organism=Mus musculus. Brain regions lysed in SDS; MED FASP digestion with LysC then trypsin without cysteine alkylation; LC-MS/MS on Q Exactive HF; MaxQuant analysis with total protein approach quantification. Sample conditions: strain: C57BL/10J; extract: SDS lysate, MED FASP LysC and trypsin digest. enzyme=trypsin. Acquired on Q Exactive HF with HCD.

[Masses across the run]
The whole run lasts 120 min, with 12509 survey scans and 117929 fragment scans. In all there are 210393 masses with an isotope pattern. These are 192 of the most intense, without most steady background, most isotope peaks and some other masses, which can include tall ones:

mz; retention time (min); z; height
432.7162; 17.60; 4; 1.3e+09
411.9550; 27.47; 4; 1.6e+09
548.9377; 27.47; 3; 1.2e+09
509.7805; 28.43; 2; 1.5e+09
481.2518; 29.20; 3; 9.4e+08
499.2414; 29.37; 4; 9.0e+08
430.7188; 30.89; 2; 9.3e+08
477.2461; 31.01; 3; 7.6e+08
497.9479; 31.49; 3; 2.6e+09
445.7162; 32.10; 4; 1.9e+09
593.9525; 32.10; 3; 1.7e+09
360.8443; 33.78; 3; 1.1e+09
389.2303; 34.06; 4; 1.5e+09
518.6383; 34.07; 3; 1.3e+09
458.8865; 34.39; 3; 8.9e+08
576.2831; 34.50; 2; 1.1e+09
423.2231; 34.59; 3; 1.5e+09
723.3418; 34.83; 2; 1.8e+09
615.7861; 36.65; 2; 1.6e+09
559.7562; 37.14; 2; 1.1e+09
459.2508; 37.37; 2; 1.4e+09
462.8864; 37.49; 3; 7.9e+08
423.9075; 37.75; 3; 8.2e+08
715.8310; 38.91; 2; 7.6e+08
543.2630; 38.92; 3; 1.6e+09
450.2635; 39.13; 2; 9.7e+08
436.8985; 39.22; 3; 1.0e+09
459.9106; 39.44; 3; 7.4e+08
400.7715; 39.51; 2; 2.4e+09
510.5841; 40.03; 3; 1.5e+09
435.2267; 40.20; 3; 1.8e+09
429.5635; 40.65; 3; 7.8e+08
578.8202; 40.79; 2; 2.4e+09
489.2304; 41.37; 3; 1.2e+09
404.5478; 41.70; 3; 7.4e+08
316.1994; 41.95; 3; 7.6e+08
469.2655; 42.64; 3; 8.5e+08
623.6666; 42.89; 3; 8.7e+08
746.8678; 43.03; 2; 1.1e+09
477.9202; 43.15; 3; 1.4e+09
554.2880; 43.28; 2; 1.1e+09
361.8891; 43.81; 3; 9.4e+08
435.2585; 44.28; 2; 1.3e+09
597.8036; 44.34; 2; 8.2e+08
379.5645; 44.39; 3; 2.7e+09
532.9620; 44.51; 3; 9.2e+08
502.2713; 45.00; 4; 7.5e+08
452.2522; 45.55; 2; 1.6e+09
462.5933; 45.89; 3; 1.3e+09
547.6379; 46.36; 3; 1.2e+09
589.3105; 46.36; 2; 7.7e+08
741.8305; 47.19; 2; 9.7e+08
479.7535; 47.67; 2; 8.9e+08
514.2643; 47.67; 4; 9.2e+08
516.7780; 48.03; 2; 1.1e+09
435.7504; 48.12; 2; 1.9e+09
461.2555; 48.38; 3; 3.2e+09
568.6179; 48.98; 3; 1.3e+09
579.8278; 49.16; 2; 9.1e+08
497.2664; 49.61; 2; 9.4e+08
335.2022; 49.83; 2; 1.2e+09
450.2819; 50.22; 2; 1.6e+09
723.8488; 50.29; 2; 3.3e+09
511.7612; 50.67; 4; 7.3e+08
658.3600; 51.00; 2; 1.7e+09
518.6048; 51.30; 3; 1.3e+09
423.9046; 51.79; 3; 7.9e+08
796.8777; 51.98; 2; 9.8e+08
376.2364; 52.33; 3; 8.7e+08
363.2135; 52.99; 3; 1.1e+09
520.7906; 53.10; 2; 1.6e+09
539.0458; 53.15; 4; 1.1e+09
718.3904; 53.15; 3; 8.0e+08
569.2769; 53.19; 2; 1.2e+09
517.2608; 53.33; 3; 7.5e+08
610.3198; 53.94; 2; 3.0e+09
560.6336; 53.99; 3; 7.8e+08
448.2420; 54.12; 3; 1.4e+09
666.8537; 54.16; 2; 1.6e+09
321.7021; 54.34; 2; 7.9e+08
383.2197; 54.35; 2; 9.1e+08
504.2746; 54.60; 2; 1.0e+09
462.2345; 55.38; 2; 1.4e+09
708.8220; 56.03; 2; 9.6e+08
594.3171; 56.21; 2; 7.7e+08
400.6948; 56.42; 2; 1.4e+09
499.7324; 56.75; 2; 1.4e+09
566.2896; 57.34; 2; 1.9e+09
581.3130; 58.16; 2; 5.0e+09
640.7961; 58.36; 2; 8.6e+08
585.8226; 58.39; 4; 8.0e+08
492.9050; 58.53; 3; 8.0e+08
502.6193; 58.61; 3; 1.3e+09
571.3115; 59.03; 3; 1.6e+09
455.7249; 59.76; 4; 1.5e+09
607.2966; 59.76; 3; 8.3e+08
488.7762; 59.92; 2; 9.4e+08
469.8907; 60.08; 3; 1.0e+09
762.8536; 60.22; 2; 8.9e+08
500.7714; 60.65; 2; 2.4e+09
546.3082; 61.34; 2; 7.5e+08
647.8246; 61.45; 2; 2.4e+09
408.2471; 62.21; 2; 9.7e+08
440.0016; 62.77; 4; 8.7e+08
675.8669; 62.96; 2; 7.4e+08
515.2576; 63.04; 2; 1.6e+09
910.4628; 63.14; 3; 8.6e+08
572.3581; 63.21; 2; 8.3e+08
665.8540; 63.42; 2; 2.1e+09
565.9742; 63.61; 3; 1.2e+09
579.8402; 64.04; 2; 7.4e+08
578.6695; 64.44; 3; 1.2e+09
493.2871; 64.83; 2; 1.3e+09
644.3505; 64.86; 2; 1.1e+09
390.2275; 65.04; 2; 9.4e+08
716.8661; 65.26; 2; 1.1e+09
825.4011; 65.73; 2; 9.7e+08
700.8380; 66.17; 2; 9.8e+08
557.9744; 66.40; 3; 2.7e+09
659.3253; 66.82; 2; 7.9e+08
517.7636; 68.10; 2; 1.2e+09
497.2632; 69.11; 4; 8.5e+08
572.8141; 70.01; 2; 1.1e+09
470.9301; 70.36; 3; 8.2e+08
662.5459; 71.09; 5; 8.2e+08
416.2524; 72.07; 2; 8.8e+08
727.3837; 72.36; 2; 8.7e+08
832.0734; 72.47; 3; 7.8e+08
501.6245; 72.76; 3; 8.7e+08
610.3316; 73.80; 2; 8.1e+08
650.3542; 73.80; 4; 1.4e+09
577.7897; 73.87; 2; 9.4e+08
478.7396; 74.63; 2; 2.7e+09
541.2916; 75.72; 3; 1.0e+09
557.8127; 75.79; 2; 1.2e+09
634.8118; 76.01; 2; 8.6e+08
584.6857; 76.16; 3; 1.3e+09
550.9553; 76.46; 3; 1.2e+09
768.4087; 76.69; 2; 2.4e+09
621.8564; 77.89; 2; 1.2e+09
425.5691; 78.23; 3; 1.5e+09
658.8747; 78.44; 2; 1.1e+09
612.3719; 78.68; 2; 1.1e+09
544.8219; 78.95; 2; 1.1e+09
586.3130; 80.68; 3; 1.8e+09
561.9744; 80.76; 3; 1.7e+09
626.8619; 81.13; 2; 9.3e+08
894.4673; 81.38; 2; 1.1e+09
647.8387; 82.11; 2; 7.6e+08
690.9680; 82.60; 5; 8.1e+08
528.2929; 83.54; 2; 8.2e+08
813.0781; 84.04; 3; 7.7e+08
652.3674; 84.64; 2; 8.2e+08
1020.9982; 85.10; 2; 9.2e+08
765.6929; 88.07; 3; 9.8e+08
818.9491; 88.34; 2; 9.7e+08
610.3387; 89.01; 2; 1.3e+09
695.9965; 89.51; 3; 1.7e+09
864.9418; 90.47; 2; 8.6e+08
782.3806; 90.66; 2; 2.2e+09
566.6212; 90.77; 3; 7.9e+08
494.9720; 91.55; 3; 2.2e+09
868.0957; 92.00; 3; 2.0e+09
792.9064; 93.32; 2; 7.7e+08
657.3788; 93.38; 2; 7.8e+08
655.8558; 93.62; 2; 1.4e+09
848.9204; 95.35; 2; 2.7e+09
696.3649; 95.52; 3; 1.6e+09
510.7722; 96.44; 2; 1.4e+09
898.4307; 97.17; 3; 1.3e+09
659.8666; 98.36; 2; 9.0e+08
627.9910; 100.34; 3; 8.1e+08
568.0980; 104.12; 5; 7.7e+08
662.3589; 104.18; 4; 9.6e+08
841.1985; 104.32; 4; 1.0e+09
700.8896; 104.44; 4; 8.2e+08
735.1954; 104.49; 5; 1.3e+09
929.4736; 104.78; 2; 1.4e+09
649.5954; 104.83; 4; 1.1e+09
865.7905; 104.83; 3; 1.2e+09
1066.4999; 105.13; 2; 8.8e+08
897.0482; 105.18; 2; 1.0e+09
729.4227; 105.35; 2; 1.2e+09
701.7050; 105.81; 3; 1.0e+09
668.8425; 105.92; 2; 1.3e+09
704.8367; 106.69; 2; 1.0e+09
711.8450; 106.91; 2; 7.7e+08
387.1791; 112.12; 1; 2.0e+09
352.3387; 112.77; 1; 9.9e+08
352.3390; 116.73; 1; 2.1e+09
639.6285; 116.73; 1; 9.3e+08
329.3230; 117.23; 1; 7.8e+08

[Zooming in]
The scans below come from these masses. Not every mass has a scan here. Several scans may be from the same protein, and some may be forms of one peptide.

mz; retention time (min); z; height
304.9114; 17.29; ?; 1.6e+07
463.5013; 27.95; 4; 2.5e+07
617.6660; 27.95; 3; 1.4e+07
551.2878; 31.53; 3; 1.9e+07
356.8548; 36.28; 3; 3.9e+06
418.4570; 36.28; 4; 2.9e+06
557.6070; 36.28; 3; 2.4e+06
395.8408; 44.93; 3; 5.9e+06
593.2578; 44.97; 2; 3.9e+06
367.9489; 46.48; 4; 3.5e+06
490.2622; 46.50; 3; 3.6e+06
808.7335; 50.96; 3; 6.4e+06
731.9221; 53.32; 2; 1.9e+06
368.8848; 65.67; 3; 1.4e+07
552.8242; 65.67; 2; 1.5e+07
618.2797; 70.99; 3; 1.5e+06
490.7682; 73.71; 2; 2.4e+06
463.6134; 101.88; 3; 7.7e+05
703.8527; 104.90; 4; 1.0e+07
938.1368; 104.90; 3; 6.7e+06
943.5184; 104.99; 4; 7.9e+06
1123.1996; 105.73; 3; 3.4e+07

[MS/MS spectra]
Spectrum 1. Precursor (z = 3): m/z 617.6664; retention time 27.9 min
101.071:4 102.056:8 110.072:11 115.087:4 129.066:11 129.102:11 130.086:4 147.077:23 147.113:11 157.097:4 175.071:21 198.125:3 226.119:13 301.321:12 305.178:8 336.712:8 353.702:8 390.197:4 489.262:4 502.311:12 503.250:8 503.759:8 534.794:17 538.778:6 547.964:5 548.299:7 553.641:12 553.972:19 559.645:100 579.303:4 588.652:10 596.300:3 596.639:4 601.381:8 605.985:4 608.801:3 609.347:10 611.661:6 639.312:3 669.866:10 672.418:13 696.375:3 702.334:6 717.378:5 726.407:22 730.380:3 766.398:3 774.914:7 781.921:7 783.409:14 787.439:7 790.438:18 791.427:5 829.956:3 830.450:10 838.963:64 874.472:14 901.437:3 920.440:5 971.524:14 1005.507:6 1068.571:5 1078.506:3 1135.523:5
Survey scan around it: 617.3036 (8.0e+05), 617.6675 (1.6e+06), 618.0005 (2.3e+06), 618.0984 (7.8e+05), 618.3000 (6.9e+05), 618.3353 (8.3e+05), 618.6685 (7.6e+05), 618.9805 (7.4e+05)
Putative peptide: SSPQIRNPPSDAVQRAK [99%]
From: Peripheral plasma membrane protein CASK (Cask, O70589)
Explained peaks: 147.11 -> y1 | 502.31 -> y4 | 601.38 -> y5 | 672.42 -> y6 | 336.71 -> y6++ | 787.44 -> y7 | 874.47 -> y8 | 971.52 -> y9 | 1068.57 -> y10 | 534.79 -> y10++ | 669.87 -> y12++ | 726.41 -> y13++ | 790.44 -> y14++ | 838.96 -> y15++ | 559.65 -> y15+++ | 588.65 -> y16+++ | 175.07 -> b2 | 783.41 -> b7 | 489.26 -> b9++ | 129.10 -> y1-H2O | 130.09 -> y1-NH3 | 781.92 -> y14-NH3++ | 829.96 -> y15-H2O++ | 830.45 -> y15-NH3++ | 147.08 -> a2 | 611.66 -> precursor-H2O+++ | 198.13 -> internal PQ-CO | 226.12 -> internal PQ | 609.35 -> internal PQIRN | 101.07 -> imm. Q

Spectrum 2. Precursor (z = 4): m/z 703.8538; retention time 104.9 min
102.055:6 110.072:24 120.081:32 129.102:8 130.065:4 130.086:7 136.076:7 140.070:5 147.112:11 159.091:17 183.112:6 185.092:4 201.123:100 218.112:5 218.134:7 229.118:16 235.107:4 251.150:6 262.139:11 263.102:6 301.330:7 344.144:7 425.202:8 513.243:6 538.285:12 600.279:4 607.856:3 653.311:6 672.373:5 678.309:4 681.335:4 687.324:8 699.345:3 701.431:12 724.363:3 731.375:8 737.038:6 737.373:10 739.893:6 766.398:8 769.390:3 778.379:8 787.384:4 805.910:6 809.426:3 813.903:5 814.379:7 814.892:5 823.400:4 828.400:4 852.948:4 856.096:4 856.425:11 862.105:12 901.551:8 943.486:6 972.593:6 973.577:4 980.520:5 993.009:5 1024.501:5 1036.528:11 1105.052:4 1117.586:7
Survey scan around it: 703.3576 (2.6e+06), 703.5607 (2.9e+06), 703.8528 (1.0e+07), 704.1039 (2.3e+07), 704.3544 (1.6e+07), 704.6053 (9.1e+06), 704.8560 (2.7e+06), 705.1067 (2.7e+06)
Putative peptide: DLDFLHSVFQDQHLHTLLDLYDK [99%]
From: Peripheral plasma membrane protein CASK (Cask, O70589)
Explained peaks: 147.11 -> y1 | 262.14 -> y2 | 425.20 -> y3 | 538.29 -> y4 | 653.31 -> y5 | 766.40 -> y6 | 980.52 -> y8 | 1117.59 -> y9 | 805.91 -> y13++ | 993.01 -> y16++ | 1036.53 -> y17++ | 1105.05 -> y18++ | 737.04 -> y18+++ | 862.11 -> y21+++ | 229.12 -> b2 | 344.14 -> b3 | 129.10 -> y1-H2O | 130.09 -> y1-NH3 | 201.12 -> a2 | 699.35 -> precursor-H2O++++ | 235.11 -> internal DF-CO | 251.15 -> internal LH | 263.10 -> internal DF | 513.24 -> internal DFLH | 110.07 -> imm. H | 120.08 -> imm. F | 136.08 -> imm. Y | 737.37 -> y18+++ isotope

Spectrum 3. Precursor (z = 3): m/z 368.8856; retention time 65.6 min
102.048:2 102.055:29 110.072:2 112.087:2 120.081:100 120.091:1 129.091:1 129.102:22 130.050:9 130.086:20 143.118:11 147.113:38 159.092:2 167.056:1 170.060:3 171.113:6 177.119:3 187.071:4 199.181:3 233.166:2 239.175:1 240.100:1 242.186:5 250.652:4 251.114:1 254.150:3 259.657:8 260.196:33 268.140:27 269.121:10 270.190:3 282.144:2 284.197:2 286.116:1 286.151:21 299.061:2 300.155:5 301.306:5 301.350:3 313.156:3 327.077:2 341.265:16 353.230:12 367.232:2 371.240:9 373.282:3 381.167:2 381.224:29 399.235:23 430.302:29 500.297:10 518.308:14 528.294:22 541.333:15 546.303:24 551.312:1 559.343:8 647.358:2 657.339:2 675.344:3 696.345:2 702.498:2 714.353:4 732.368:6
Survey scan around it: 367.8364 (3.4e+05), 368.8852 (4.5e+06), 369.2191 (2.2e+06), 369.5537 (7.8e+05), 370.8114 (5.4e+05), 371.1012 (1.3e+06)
Putative peptide: ERLFEGIIK [99%]
From: Peripheral plasma membrane protein CASK (Cask, O70589)
Explained peaks: 147.11 -> y1 | 260.20 -> y2 | 373.28 -> y3 | 430.30 -> y4 | 559.34 -> y5 | 286.15 -> b2 | 399.24 -> b3 | 546.30 -> b4 | 675.34 -> b5 | 732.37 -> b6 | 129.10 -> y1-H2O | 130.09 -> y1-NH3 | 242.19 -> y2-H2O | 541.33 -> y5-H2O | 268.14 -> b2-H2O | 269.12 -> b2-NH3 | 381.22 -> b3-H2O | 528.29 -> b4-H2O | 657.34 -> b5-H2O | 714.35 -> b6-H2O | 102.06 -> a1 | 371.24 -> a3 | 518.31 -> a4 | 143.12 -> internal GI-CO | 171.11 -> internal GI | 187.07 -> internal EG | 270.19 -> internal RL | 282.14 -> internal EGI-H2O | 284.20 -> internal GII | 300.16 -> internal EGI | 112.09 -> imm. R-NH3 | 120.08 -> imm. F

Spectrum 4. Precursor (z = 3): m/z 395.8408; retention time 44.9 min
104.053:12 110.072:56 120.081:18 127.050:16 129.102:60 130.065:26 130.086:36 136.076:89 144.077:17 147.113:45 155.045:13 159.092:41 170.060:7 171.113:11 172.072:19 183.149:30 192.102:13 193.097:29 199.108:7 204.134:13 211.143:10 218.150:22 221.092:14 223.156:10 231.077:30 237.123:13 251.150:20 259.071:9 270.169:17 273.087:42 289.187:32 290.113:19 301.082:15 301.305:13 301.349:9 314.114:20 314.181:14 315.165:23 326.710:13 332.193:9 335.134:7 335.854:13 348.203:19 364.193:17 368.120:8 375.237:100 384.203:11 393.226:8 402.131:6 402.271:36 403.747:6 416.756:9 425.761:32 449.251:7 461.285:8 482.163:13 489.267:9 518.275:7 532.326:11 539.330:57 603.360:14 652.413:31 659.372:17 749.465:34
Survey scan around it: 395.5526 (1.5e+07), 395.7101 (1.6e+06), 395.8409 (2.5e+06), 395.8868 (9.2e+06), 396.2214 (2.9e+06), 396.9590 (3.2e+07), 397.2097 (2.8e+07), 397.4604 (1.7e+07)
Putative peptide: DDHNWWQGK [99%]
From: Peripheral plasma membrane protein CASK (Cask, O70589)
Explained peaks: 147.11 -> y1 | 204.13 -> y2 | 332.19 -> y3 | 518.28 -> y4 | 368.12 -> b3 | 482.16 -> b4 | 129.10 -> y1-H2O | 130.09 -> y1-NH3 | 314.18 -> y3-H2O | 315.17 -> y3-NH3 | 110.07 -> imm. H | 159.09 -> imm. W
Looks chimeric with: NGYTPLHIAAK/3 at m/z 395.55, with 172.07 -> b2 | 218.15 -> y2 | 289.19 -> y3 | 335.13 -> b3 | 402.27 -> y4 | 539.33 -> y5 | 652.41 -> y6 | 749.47 -> y7

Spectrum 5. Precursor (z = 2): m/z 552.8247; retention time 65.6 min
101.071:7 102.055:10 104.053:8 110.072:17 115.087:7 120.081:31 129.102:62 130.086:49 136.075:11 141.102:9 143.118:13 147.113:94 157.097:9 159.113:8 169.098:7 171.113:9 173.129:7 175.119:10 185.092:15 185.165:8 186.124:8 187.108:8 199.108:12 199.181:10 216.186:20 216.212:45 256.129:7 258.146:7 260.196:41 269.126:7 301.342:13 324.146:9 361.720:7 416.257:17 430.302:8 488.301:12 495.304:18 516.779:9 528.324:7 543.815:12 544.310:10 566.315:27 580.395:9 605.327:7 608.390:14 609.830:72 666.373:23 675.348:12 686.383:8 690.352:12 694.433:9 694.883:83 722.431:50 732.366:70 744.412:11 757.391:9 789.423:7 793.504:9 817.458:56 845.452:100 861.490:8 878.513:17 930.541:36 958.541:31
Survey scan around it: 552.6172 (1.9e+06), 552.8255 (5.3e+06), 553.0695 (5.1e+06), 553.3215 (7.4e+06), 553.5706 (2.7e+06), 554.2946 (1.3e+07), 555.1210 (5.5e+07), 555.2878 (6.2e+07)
The same neutral mass as scan 3, in a different charge state and at about the same time. Shared peaks include scan 3's b5, b6, y1, y2 and y4.
Putative peptide: ERLFEGIIK [99%]
From: Peripheral plasma membrane protein CASK (Cask, O70589)
Explained peaks: 147.11 -> y1 | 260.20 -> y2 | 430.30 -> y4 | 488.30 -> y8++ | 675.35 -> b5 | 732.37 -> b6 | 845.45 -> b7 | 958.54 -> b8 | 129.10 -> y1-H2O | 130.09 -> y1-NH3 | 269.13 -> b2-NH3 | 102.06 -> a1 | 817.46 -> a7 | 930.54 -> a8 | 543.82 -> precursor-H2O++ | 544.31 -> precursor-NH3++ | 120.08 -> imm. F

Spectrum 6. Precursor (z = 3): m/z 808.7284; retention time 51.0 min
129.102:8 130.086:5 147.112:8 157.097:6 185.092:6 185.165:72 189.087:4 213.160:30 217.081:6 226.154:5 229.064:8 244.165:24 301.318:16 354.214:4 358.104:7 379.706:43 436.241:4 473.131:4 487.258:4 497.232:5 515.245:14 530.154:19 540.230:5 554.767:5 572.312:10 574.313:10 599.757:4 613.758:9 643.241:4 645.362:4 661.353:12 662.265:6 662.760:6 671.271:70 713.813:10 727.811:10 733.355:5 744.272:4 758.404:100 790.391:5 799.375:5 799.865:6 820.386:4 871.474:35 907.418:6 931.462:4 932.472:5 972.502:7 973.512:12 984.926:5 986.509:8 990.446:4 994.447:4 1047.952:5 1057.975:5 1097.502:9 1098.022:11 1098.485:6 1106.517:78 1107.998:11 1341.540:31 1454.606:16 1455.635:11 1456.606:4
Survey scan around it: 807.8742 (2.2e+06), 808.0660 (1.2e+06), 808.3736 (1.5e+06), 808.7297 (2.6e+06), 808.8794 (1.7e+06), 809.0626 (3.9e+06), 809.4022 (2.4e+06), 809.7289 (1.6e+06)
Putative peptide: IVPSYRTQSSSCEDLPSTTQPK [90%]
From: a variant or close relative of Peripheral plasma membrane protein CASK (Cask, O70589)
Explained peaks: 147.11 -> y1 | 244.17 -> y2 | 574.31 -> y5 | 661.35 -> y6 | 758.40 -> y7 | 379.71 -> y7++ | 871.47 -> y8 | 436.24 -> y8++ | 986.51 -> y9 | 1057.98 -> y19++ | 1106.52 -> y20++ | 213.16 -> b2 | 129.10 -> y1-H2O | 130.09 -> y1-NH3 | 226.15 -> y2-H2O | 354.21 -> y3-H2O | 1097.50 -> y20-H2O++ | 185.17 -> a2 | 157.10 -> internal PS-CO | 185.09 -> internal PS | 189.09 -> internal ST | 515.25 -> internal PSTTQ

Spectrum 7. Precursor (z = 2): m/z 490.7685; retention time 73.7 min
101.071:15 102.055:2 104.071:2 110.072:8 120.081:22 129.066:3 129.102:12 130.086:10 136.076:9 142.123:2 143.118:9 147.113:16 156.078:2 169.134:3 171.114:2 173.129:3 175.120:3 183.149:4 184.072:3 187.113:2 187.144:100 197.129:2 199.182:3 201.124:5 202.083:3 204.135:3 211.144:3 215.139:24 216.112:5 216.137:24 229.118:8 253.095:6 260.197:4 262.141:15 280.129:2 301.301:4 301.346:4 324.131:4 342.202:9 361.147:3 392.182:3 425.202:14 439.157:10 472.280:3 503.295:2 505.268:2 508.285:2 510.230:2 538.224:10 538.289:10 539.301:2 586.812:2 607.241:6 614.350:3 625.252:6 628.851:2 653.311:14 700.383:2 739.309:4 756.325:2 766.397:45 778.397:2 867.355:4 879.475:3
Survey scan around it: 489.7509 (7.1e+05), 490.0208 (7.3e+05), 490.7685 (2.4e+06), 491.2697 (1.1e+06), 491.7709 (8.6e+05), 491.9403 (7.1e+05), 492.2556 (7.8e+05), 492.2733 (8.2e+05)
Compared with scan 2, the neutral mass is about 1831.86 Da lighter. Shared peaks include that scan's y1, y2, y3, y4, y5 and y6.
Putative peptide: TLLDLYDK [99%]
From: Peripheral plasma membrane protein CASK (Cask, O70589)
Explained peaks: 147.11 -> y1 | 262.14 -> y2 | 425.20 -> y3 | 538.29 -> y4 | 653.31 -> y5 | 766.40 -> y6 | 879.48 -> y7 | 215.14 -> b2 | 129.10 -> y1-H2O | 130.09 -> y1-NH3 | 197.13 -> b2-H2O | 187.14 -> a2 | 201.12 -> internal LD-CO | 229.12 -> internal LD | 342.20 -> internal LLD | 392.18 -> internal DLY | 505.27 -> internal LDLY | 136.08 -> imm. Y

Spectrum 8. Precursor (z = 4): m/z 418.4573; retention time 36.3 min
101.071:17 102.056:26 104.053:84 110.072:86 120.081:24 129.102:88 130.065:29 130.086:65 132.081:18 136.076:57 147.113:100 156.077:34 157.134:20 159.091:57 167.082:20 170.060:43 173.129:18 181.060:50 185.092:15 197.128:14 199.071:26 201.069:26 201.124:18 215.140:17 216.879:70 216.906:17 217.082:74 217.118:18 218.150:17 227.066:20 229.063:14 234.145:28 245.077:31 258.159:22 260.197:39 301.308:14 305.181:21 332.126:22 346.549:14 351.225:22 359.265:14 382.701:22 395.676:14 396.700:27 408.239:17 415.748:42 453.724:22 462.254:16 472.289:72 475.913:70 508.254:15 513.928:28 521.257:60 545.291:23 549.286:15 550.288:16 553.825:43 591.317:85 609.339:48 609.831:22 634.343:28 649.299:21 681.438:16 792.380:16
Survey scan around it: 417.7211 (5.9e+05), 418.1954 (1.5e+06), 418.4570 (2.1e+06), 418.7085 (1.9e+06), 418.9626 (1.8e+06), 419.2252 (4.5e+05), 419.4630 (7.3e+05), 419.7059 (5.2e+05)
Putative peptide: MNPRQWSHISESAK [99%]
From: Peripheral plasma membrane protein CASK (Cask, O70589)
Explained peaks: 147.11 -> y1 | 218.15 -> y2 | 305.18 -> y3 | 521.26 -> y5 | 634.34 -> y6 | 475.91 -> y12+++ | 513.93 -> y13+++ | 129.10 -> y1-H2O | 130.09 -> y1-NH3 | 201.12 -> y2-NH3 | 229.06 -> b2-NH3 | 101.07 -> imm. Q | 102.06 -> imm. E | 104.05 -> imm. M | 110.07 -> imm. H | 159.09 -> imm. W

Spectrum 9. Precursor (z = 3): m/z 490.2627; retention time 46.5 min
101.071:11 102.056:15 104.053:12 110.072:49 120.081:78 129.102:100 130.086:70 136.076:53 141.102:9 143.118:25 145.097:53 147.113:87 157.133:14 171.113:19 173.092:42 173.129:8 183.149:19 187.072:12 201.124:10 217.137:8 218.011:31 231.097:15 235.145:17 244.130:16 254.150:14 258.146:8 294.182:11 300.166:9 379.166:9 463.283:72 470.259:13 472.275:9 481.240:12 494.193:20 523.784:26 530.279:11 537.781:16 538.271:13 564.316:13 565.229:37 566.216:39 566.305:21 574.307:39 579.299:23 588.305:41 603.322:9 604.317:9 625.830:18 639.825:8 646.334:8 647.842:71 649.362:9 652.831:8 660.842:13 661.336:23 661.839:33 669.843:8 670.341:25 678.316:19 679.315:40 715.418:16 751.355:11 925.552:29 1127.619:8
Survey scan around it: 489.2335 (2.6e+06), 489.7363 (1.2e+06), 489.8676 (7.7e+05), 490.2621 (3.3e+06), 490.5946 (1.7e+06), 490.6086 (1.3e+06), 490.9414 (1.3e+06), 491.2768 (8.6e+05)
Putative peptide: MLREMRGSITFK [99%]
From: Peripheral plasma membrane protein CASK (Cask, O70589)
Explained peaks: 147.11 -> y1 | 294.18 -> y2 | 470.26 -> y8++ | 530.28 -> b4 | 481.24 -> b8++ | 537.78 -> b9++ | 588.31 -> b10++ | 661.84 -> b11++ | 129.10 -> y1-H2O | 130.09 -> y1-NH3 | 604.32 -> y10-NH3++ | 579.30 -> b10-H2O++ | 652.83 -> b11-H2O++ | 217.14 -> a2 | 258.15 -> internal GSI | 102.06 -> imm. E | 104.05 -> imm. M | 120.08 -> imm. F
Looks chimeric with: EGILADCEK/2 at m/z 489.23, with 187.07 -> b2 | 379.17 -> y3 | 494.19 -> y4 | 565.23 -> y5 | 678.32 -> y6

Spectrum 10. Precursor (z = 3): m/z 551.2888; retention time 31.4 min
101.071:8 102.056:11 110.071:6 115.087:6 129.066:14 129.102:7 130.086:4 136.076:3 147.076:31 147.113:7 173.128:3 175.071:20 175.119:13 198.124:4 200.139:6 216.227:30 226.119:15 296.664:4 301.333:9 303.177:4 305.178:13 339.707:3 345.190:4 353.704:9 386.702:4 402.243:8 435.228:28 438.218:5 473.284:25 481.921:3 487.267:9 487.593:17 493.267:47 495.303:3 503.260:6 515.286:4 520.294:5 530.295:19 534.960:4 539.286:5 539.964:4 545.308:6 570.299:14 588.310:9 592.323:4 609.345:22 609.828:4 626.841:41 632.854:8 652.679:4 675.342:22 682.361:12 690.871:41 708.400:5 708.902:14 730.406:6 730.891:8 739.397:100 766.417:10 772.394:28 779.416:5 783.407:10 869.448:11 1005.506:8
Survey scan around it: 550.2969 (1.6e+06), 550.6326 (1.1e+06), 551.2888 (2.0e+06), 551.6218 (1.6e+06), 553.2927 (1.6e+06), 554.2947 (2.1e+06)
Against scan 1, the neutral mass is about 199.13 Da lighter. The peaks in common include scan 1's b2 and b7. Moved by the same mass: that scan's y4 to 303.18 (y2 here), y5 to 402.24 (y3 here), y6 to 473.28 (y4 here), y7 to 588.31 (y5 here), y8 to 675.34 (y6 here).
Putative peptide: SSPQIRNPPSDAVQR [99%]
From: Peripheral plasma membrane protein CASK (Cask, O70589)
Explained peaks: 175.12 -> y1 | 303.18 -> y2 | 402.24 -> y3 | 473.28 -> y4 | 588.31 -> y5 | 675.34 -> y6 | 772.39 -> y7 | 386.70 -> y7++ | 869.45 -> y8 | 435.23 -> y8++ | 570.30 -> y10++ | 626.84 -> y11++ | 690.87 -> y12++ | 739.40 -> y13++ | 493.27 -> y13+++ | 175.07 -> b2 | 783.41 -> b7 | 682.36 -> y12-NH3++ | 730.89 -> y13-NH3++ | 147.08 -> a2 | 198.12 -> internal PQ-CO | 226.12 -> internal PQ | 495.30 -> internal PQIR | 609.35 -> internal PQIRN | 101.07 -> imm. Q

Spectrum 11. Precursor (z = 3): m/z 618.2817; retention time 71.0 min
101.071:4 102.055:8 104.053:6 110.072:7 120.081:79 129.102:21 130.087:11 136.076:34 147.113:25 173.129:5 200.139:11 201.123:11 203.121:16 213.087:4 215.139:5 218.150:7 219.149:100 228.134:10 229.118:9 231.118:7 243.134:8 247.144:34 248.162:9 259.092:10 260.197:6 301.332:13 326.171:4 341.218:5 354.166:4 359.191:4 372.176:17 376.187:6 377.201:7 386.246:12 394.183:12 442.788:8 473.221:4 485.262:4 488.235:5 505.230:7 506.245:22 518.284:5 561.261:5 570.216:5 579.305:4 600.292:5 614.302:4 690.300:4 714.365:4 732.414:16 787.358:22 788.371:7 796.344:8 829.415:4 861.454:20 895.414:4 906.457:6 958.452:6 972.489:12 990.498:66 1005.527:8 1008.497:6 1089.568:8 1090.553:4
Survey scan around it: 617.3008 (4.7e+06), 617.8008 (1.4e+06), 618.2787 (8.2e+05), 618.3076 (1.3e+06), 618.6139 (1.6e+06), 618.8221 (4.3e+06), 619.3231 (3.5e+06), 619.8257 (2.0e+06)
Putative peptide: EVLEEISCYPENNDAK [90%]
From: Peripheral plasma membrane protein CASK (Cask, O70589)
Explained peaks: 147.11 -> y1 | 218.15 -> y2 | 561.26 -> y5 | 690.30 -> y6 | 787.36 -> y7 | 394.18 -> y7++ | 229.12 -> b2 | 600.29 -> b5 | 129.10 -> y1-H2O | 130.09 -> y1-NH3 | 200.14 -> y2-H2O | 102.06 -> a1 | 201.12 -> a2 | 136.08 -> imm. Y
Looks chimeric with: NILVFGEDGSGK/2 at m/z 618.32, with 228.13 -> b2 | 341.22 -> b3 | 796.34 -> y8 | 895.41 -> y9 | 1008.50 -> y10

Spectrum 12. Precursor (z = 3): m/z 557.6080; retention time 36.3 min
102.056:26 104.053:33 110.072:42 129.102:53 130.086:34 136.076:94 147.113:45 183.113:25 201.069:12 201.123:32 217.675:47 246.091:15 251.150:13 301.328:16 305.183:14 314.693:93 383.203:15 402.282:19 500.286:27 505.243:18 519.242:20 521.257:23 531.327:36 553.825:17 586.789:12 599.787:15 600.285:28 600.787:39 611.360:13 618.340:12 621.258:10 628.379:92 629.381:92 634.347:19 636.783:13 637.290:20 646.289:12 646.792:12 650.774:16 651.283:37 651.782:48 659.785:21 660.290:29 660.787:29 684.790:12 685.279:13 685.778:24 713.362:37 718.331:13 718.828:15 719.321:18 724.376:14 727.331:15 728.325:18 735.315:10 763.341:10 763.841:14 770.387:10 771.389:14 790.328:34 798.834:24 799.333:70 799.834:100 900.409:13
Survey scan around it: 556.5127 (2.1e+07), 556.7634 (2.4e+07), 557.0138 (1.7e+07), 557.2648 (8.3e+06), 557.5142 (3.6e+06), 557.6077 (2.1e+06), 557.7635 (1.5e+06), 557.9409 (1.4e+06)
Same neutral mass as scan 8, in a different charge state and at about the same time. The peaks in common include scan 8's y1, y3, y5 and y6.
Putative peptide: MNPRQWSHISESAK [99%]
From: Peripheral plasma membrane protein CASK (Cask, O70589)
Explained peaks: 147.11 -> y1 | 305.18 -> y3 | 521.26 -> y5 | 634.35 -> y6 | 771.39 -> y7 | 586.79 -> y10++ | 713.36 -> y12++ | 770.39 -> y13++ | 246.09 -> b2 | 900.41 -> b7 | 519.24 -> b8++ | 727.33 -> b12++ | 129.10 -> y1-H2O | 130.09 -> y1-NH3 | 201.12 -> y2-NH3 | 718.33 -> b12-H2O++ | 718.83 -> b12-NH3++ | 102.06 -> imm. E | 104.05 -> imm. M | 110.07 -> imm. H

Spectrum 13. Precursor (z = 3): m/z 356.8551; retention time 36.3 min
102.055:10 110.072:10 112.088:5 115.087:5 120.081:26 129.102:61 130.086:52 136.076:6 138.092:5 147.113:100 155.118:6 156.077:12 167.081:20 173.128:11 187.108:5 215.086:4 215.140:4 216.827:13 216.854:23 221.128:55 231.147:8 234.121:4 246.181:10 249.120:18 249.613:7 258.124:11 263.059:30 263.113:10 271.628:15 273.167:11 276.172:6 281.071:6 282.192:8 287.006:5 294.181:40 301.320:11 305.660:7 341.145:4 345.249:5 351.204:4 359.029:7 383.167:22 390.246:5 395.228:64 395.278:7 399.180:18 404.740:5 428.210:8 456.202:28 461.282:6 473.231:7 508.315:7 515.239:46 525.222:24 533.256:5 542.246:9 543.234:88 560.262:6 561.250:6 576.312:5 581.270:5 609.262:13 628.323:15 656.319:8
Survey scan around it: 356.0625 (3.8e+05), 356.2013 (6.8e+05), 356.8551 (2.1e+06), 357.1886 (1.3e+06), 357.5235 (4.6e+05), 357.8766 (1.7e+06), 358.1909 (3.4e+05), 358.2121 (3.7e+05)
Putative peptide: EMRGSITFK [99%]
From: Peripheral plasma membrane protein CASK (Cask, O70589)
Explained peaks: 147.11 -> y1 | 294.18 -> y2 | 395.23 -> y3 | 508.32 -> y4 | 404.74 -> y7++ | 561.25 -> b5 | 129.10 -> y1-H2O | 130.09 -> y1-NH3 | 276.17 -> y2-H2O | 399.18 -> b3-H2O | 456.20 -> b4-H2O | 543.23 -> b5-H2O | 656.32 -> b6-H2O | 102.06 -> a1 | 215.14 -> internal IT | 112.09 -> imm. R-NH3 | 120.08 -> imm. F

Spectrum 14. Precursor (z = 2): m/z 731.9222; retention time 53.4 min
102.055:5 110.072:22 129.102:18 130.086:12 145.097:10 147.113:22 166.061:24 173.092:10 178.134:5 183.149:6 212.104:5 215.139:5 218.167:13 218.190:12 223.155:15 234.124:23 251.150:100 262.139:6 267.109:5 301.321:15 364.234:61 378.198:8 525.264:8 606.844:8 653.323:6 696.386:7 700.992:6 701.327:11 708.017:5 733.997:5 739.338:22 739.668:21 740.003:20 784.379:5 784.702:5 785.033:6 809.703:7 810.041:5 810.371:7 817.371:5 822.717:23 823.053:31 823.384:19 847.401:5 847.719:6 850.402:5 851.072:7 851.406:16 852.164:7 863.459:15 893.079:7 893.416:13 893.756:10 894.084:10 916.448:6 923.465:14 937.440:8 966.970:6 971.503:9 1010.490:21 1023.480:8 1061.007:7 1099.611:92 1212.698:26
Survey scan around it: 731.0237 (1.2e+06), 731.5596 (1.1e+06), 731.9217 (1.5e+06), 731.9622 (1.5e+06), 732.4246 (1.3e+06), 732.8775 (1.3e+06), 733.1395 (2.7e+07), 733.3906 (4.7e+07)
Putative peptide: IHLPETVEQLRK [90%]
From: Peripheral plasma membrane protein CASK (Cask, O70589)
Explained peaks: 147.11 -> y1 | 1099.61 -> y9 | 1212.70 -> y10 | 251.15 -> b2 | 364.23 -> b3 | 129.10 -> y1-H2O | 130.09 -> y1-NH3 | 223.16 -> a2 | 102.06 -> imm. E | 110.07 -> imm. H

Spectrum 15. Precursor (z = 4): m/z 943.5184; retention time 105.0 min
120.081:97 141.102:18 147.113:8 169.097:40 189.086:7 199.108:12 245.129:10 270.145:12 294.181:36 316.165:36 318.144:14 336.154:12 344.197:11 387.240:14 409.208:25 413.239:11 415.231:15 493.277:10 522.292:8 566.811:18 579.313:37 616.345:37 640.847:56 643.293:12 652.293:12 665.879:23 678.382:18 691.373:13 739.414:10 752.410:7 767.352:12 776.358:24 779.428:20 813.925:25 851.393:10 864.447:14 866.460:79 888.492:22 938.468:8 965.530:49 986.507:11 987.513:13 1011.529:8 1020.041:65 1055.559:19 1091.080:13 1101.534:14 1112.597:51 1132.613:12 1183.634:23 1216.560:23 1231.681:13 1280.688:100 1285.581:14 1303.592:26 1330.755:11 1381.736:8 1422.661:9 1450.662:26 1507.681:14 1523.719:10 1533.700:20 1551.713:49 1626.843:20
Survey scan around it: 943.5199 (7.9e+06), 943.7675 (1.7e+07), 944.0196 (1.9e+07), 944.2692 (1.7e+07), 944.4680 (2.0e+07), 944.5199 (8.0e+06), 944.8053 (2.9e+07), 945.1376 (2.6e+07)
Putative peptide: VLRTAEFAPFVVFIAAPTITPGLNEDESLQRLQK [90%]
From: Peripheral plasma membrane protein CASK (Cask, O70589)
Explained peaks: 147.11 -> y1 | 1626.84 -> y14 | 813.93 -> y14++ | 864.45 -> y15++ | 1020.04 -> y18++ | 1055.56 -> y19++ | 1091.08 -> y20++ | 888.49 -> b8 | 493.28 -> b9++ | 1132.61 -> b10 | 566.81 -> b10++ | 1231.68 -> b11 | 616.35 -> b11++ | 1330.76 -> b12 | 665.88 -> b12++ | 739.41 -> b13++ | 1011.53 -> y18-NH3++ | 270.15 -> internal APT | 316.17 -> internal FAP | 344.20 -> internal PFV | 413.24 -> internal PTIT | 415.23 -> internal APFV | 120.08 -> imm. F
Looks chimeric with: TSFLFRYADDSFTPAFVSTVGIDFK/3 at m/z 944.47, with 189.09 -> b2 | 294.18 -> y2 | 336.15 -> b3 | 409.21 -> y3 | 522.29 -> y4 | 579.31 -> y5 | 678.38 -> y6 | 752.41 -> b6 | 779.43 -> y7 | 866.46 -> y8 | 965.53 -> y9 | 986.51 -> b8 | 1101.53 -> b9 | 1112.60 -> y10 | 1183.63 -> y11 | 1216.56 -> b10 | 1280.69 -> y12 | 1303.59 -> b11 | 1381.74 -> y13 | 1450.66 -> b12 | 1551.71 -> b13

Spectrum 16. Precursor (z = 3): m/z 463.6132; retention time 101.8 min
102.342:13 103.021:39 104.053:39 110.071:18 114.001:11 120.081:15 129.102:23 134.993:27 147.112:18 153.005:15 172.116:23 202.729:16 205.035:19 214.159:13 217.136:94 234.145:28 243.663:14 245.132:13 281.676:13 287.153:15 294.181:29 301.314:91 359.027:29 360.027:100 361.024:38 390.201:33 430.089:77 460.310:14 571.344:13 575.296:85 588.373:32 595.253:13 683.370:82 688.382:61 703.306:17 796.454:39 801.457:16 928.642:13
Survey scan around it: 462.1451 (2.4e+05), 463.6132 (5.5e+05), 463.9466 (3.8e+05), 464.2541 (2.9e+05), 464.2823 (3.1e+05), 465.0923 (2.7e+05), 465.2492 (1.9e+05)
Putative peptide: FRVGDIIQIISK [95%]
From: Peripheral plasma membrane protein CASK (Cask, O70589)
Explained peaks: 147.11 -> y1 | 234.15 -> y2 | 460.31 -> y4 | 588.37 -> y5 | 575.30 -> b5 | 688.38 -> b6 | 801.46 -> b7 | 129.10 -> y1-H2O | 571.34 -> y5-NH3 | 287.15 -> b2-NH3 | 120.08 -> imm. F

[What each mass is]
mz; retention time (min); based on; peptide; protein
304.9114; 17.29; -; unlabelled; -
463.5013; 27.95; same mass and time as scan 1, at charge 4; SSPQIRNPPSDAVQRAK; Cask
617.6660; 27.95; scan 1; SSPQIRNPPSDAVQRAK; Cask
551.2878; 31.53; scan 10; SSPQIRNPPSDAVQR; Cask
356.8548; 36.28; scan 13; EMRGSITFK; Cask
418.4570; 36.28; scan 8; MNPRQWSHISESAK; Cask
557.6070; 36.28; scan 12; MNPRQWSHISESAK; Cask
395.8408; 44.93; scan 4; DDHNWWQGK; Cask
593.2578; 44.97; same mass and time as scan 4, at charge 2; DDHNWWQGK; Cask
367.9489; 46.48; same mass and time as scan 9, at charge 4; MLREMRGSITFK; Cask
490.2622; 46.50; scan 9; MLREMRGSITFK; Cask
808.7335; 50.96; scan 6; IVPSYRTQSSSCEDLPSTTQPK; a variant or close relative of Cask
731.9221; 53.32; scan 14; IHLPETVEQLRK; Cask
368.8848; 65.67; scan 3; ERLFEGIIK; Cask
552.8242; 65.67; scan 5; ERLFEGIIK; Cask
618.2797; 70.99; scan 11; EVLEEISCYPENNDAK; Cask
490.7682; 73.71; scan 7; TLLDLYDK; Cask
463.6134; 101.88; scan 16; FRVGDIIQIISK; Cask
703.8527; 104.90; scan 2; DLDFLHSVFQDQHLHTLLDLYDK; Cask
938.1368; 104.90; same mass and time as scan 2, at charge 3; DLDFLHSVFQDQHLHTLLDLYDK; Cask
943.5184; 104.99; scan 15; VLRTAEFAPFVVFIAAPTITPGLNEDESLQRLQK; Cask
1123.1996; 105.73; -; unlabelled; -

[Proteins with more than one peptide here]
- Scans 1, 2, 3, 4, 5, 6, 7, 8, 9, 10, 11, 12, 13, 14, 15 and 16: 14 peptides of Peripheral plasma membrane protein CASK (Cask, O70589) or of its close relatives.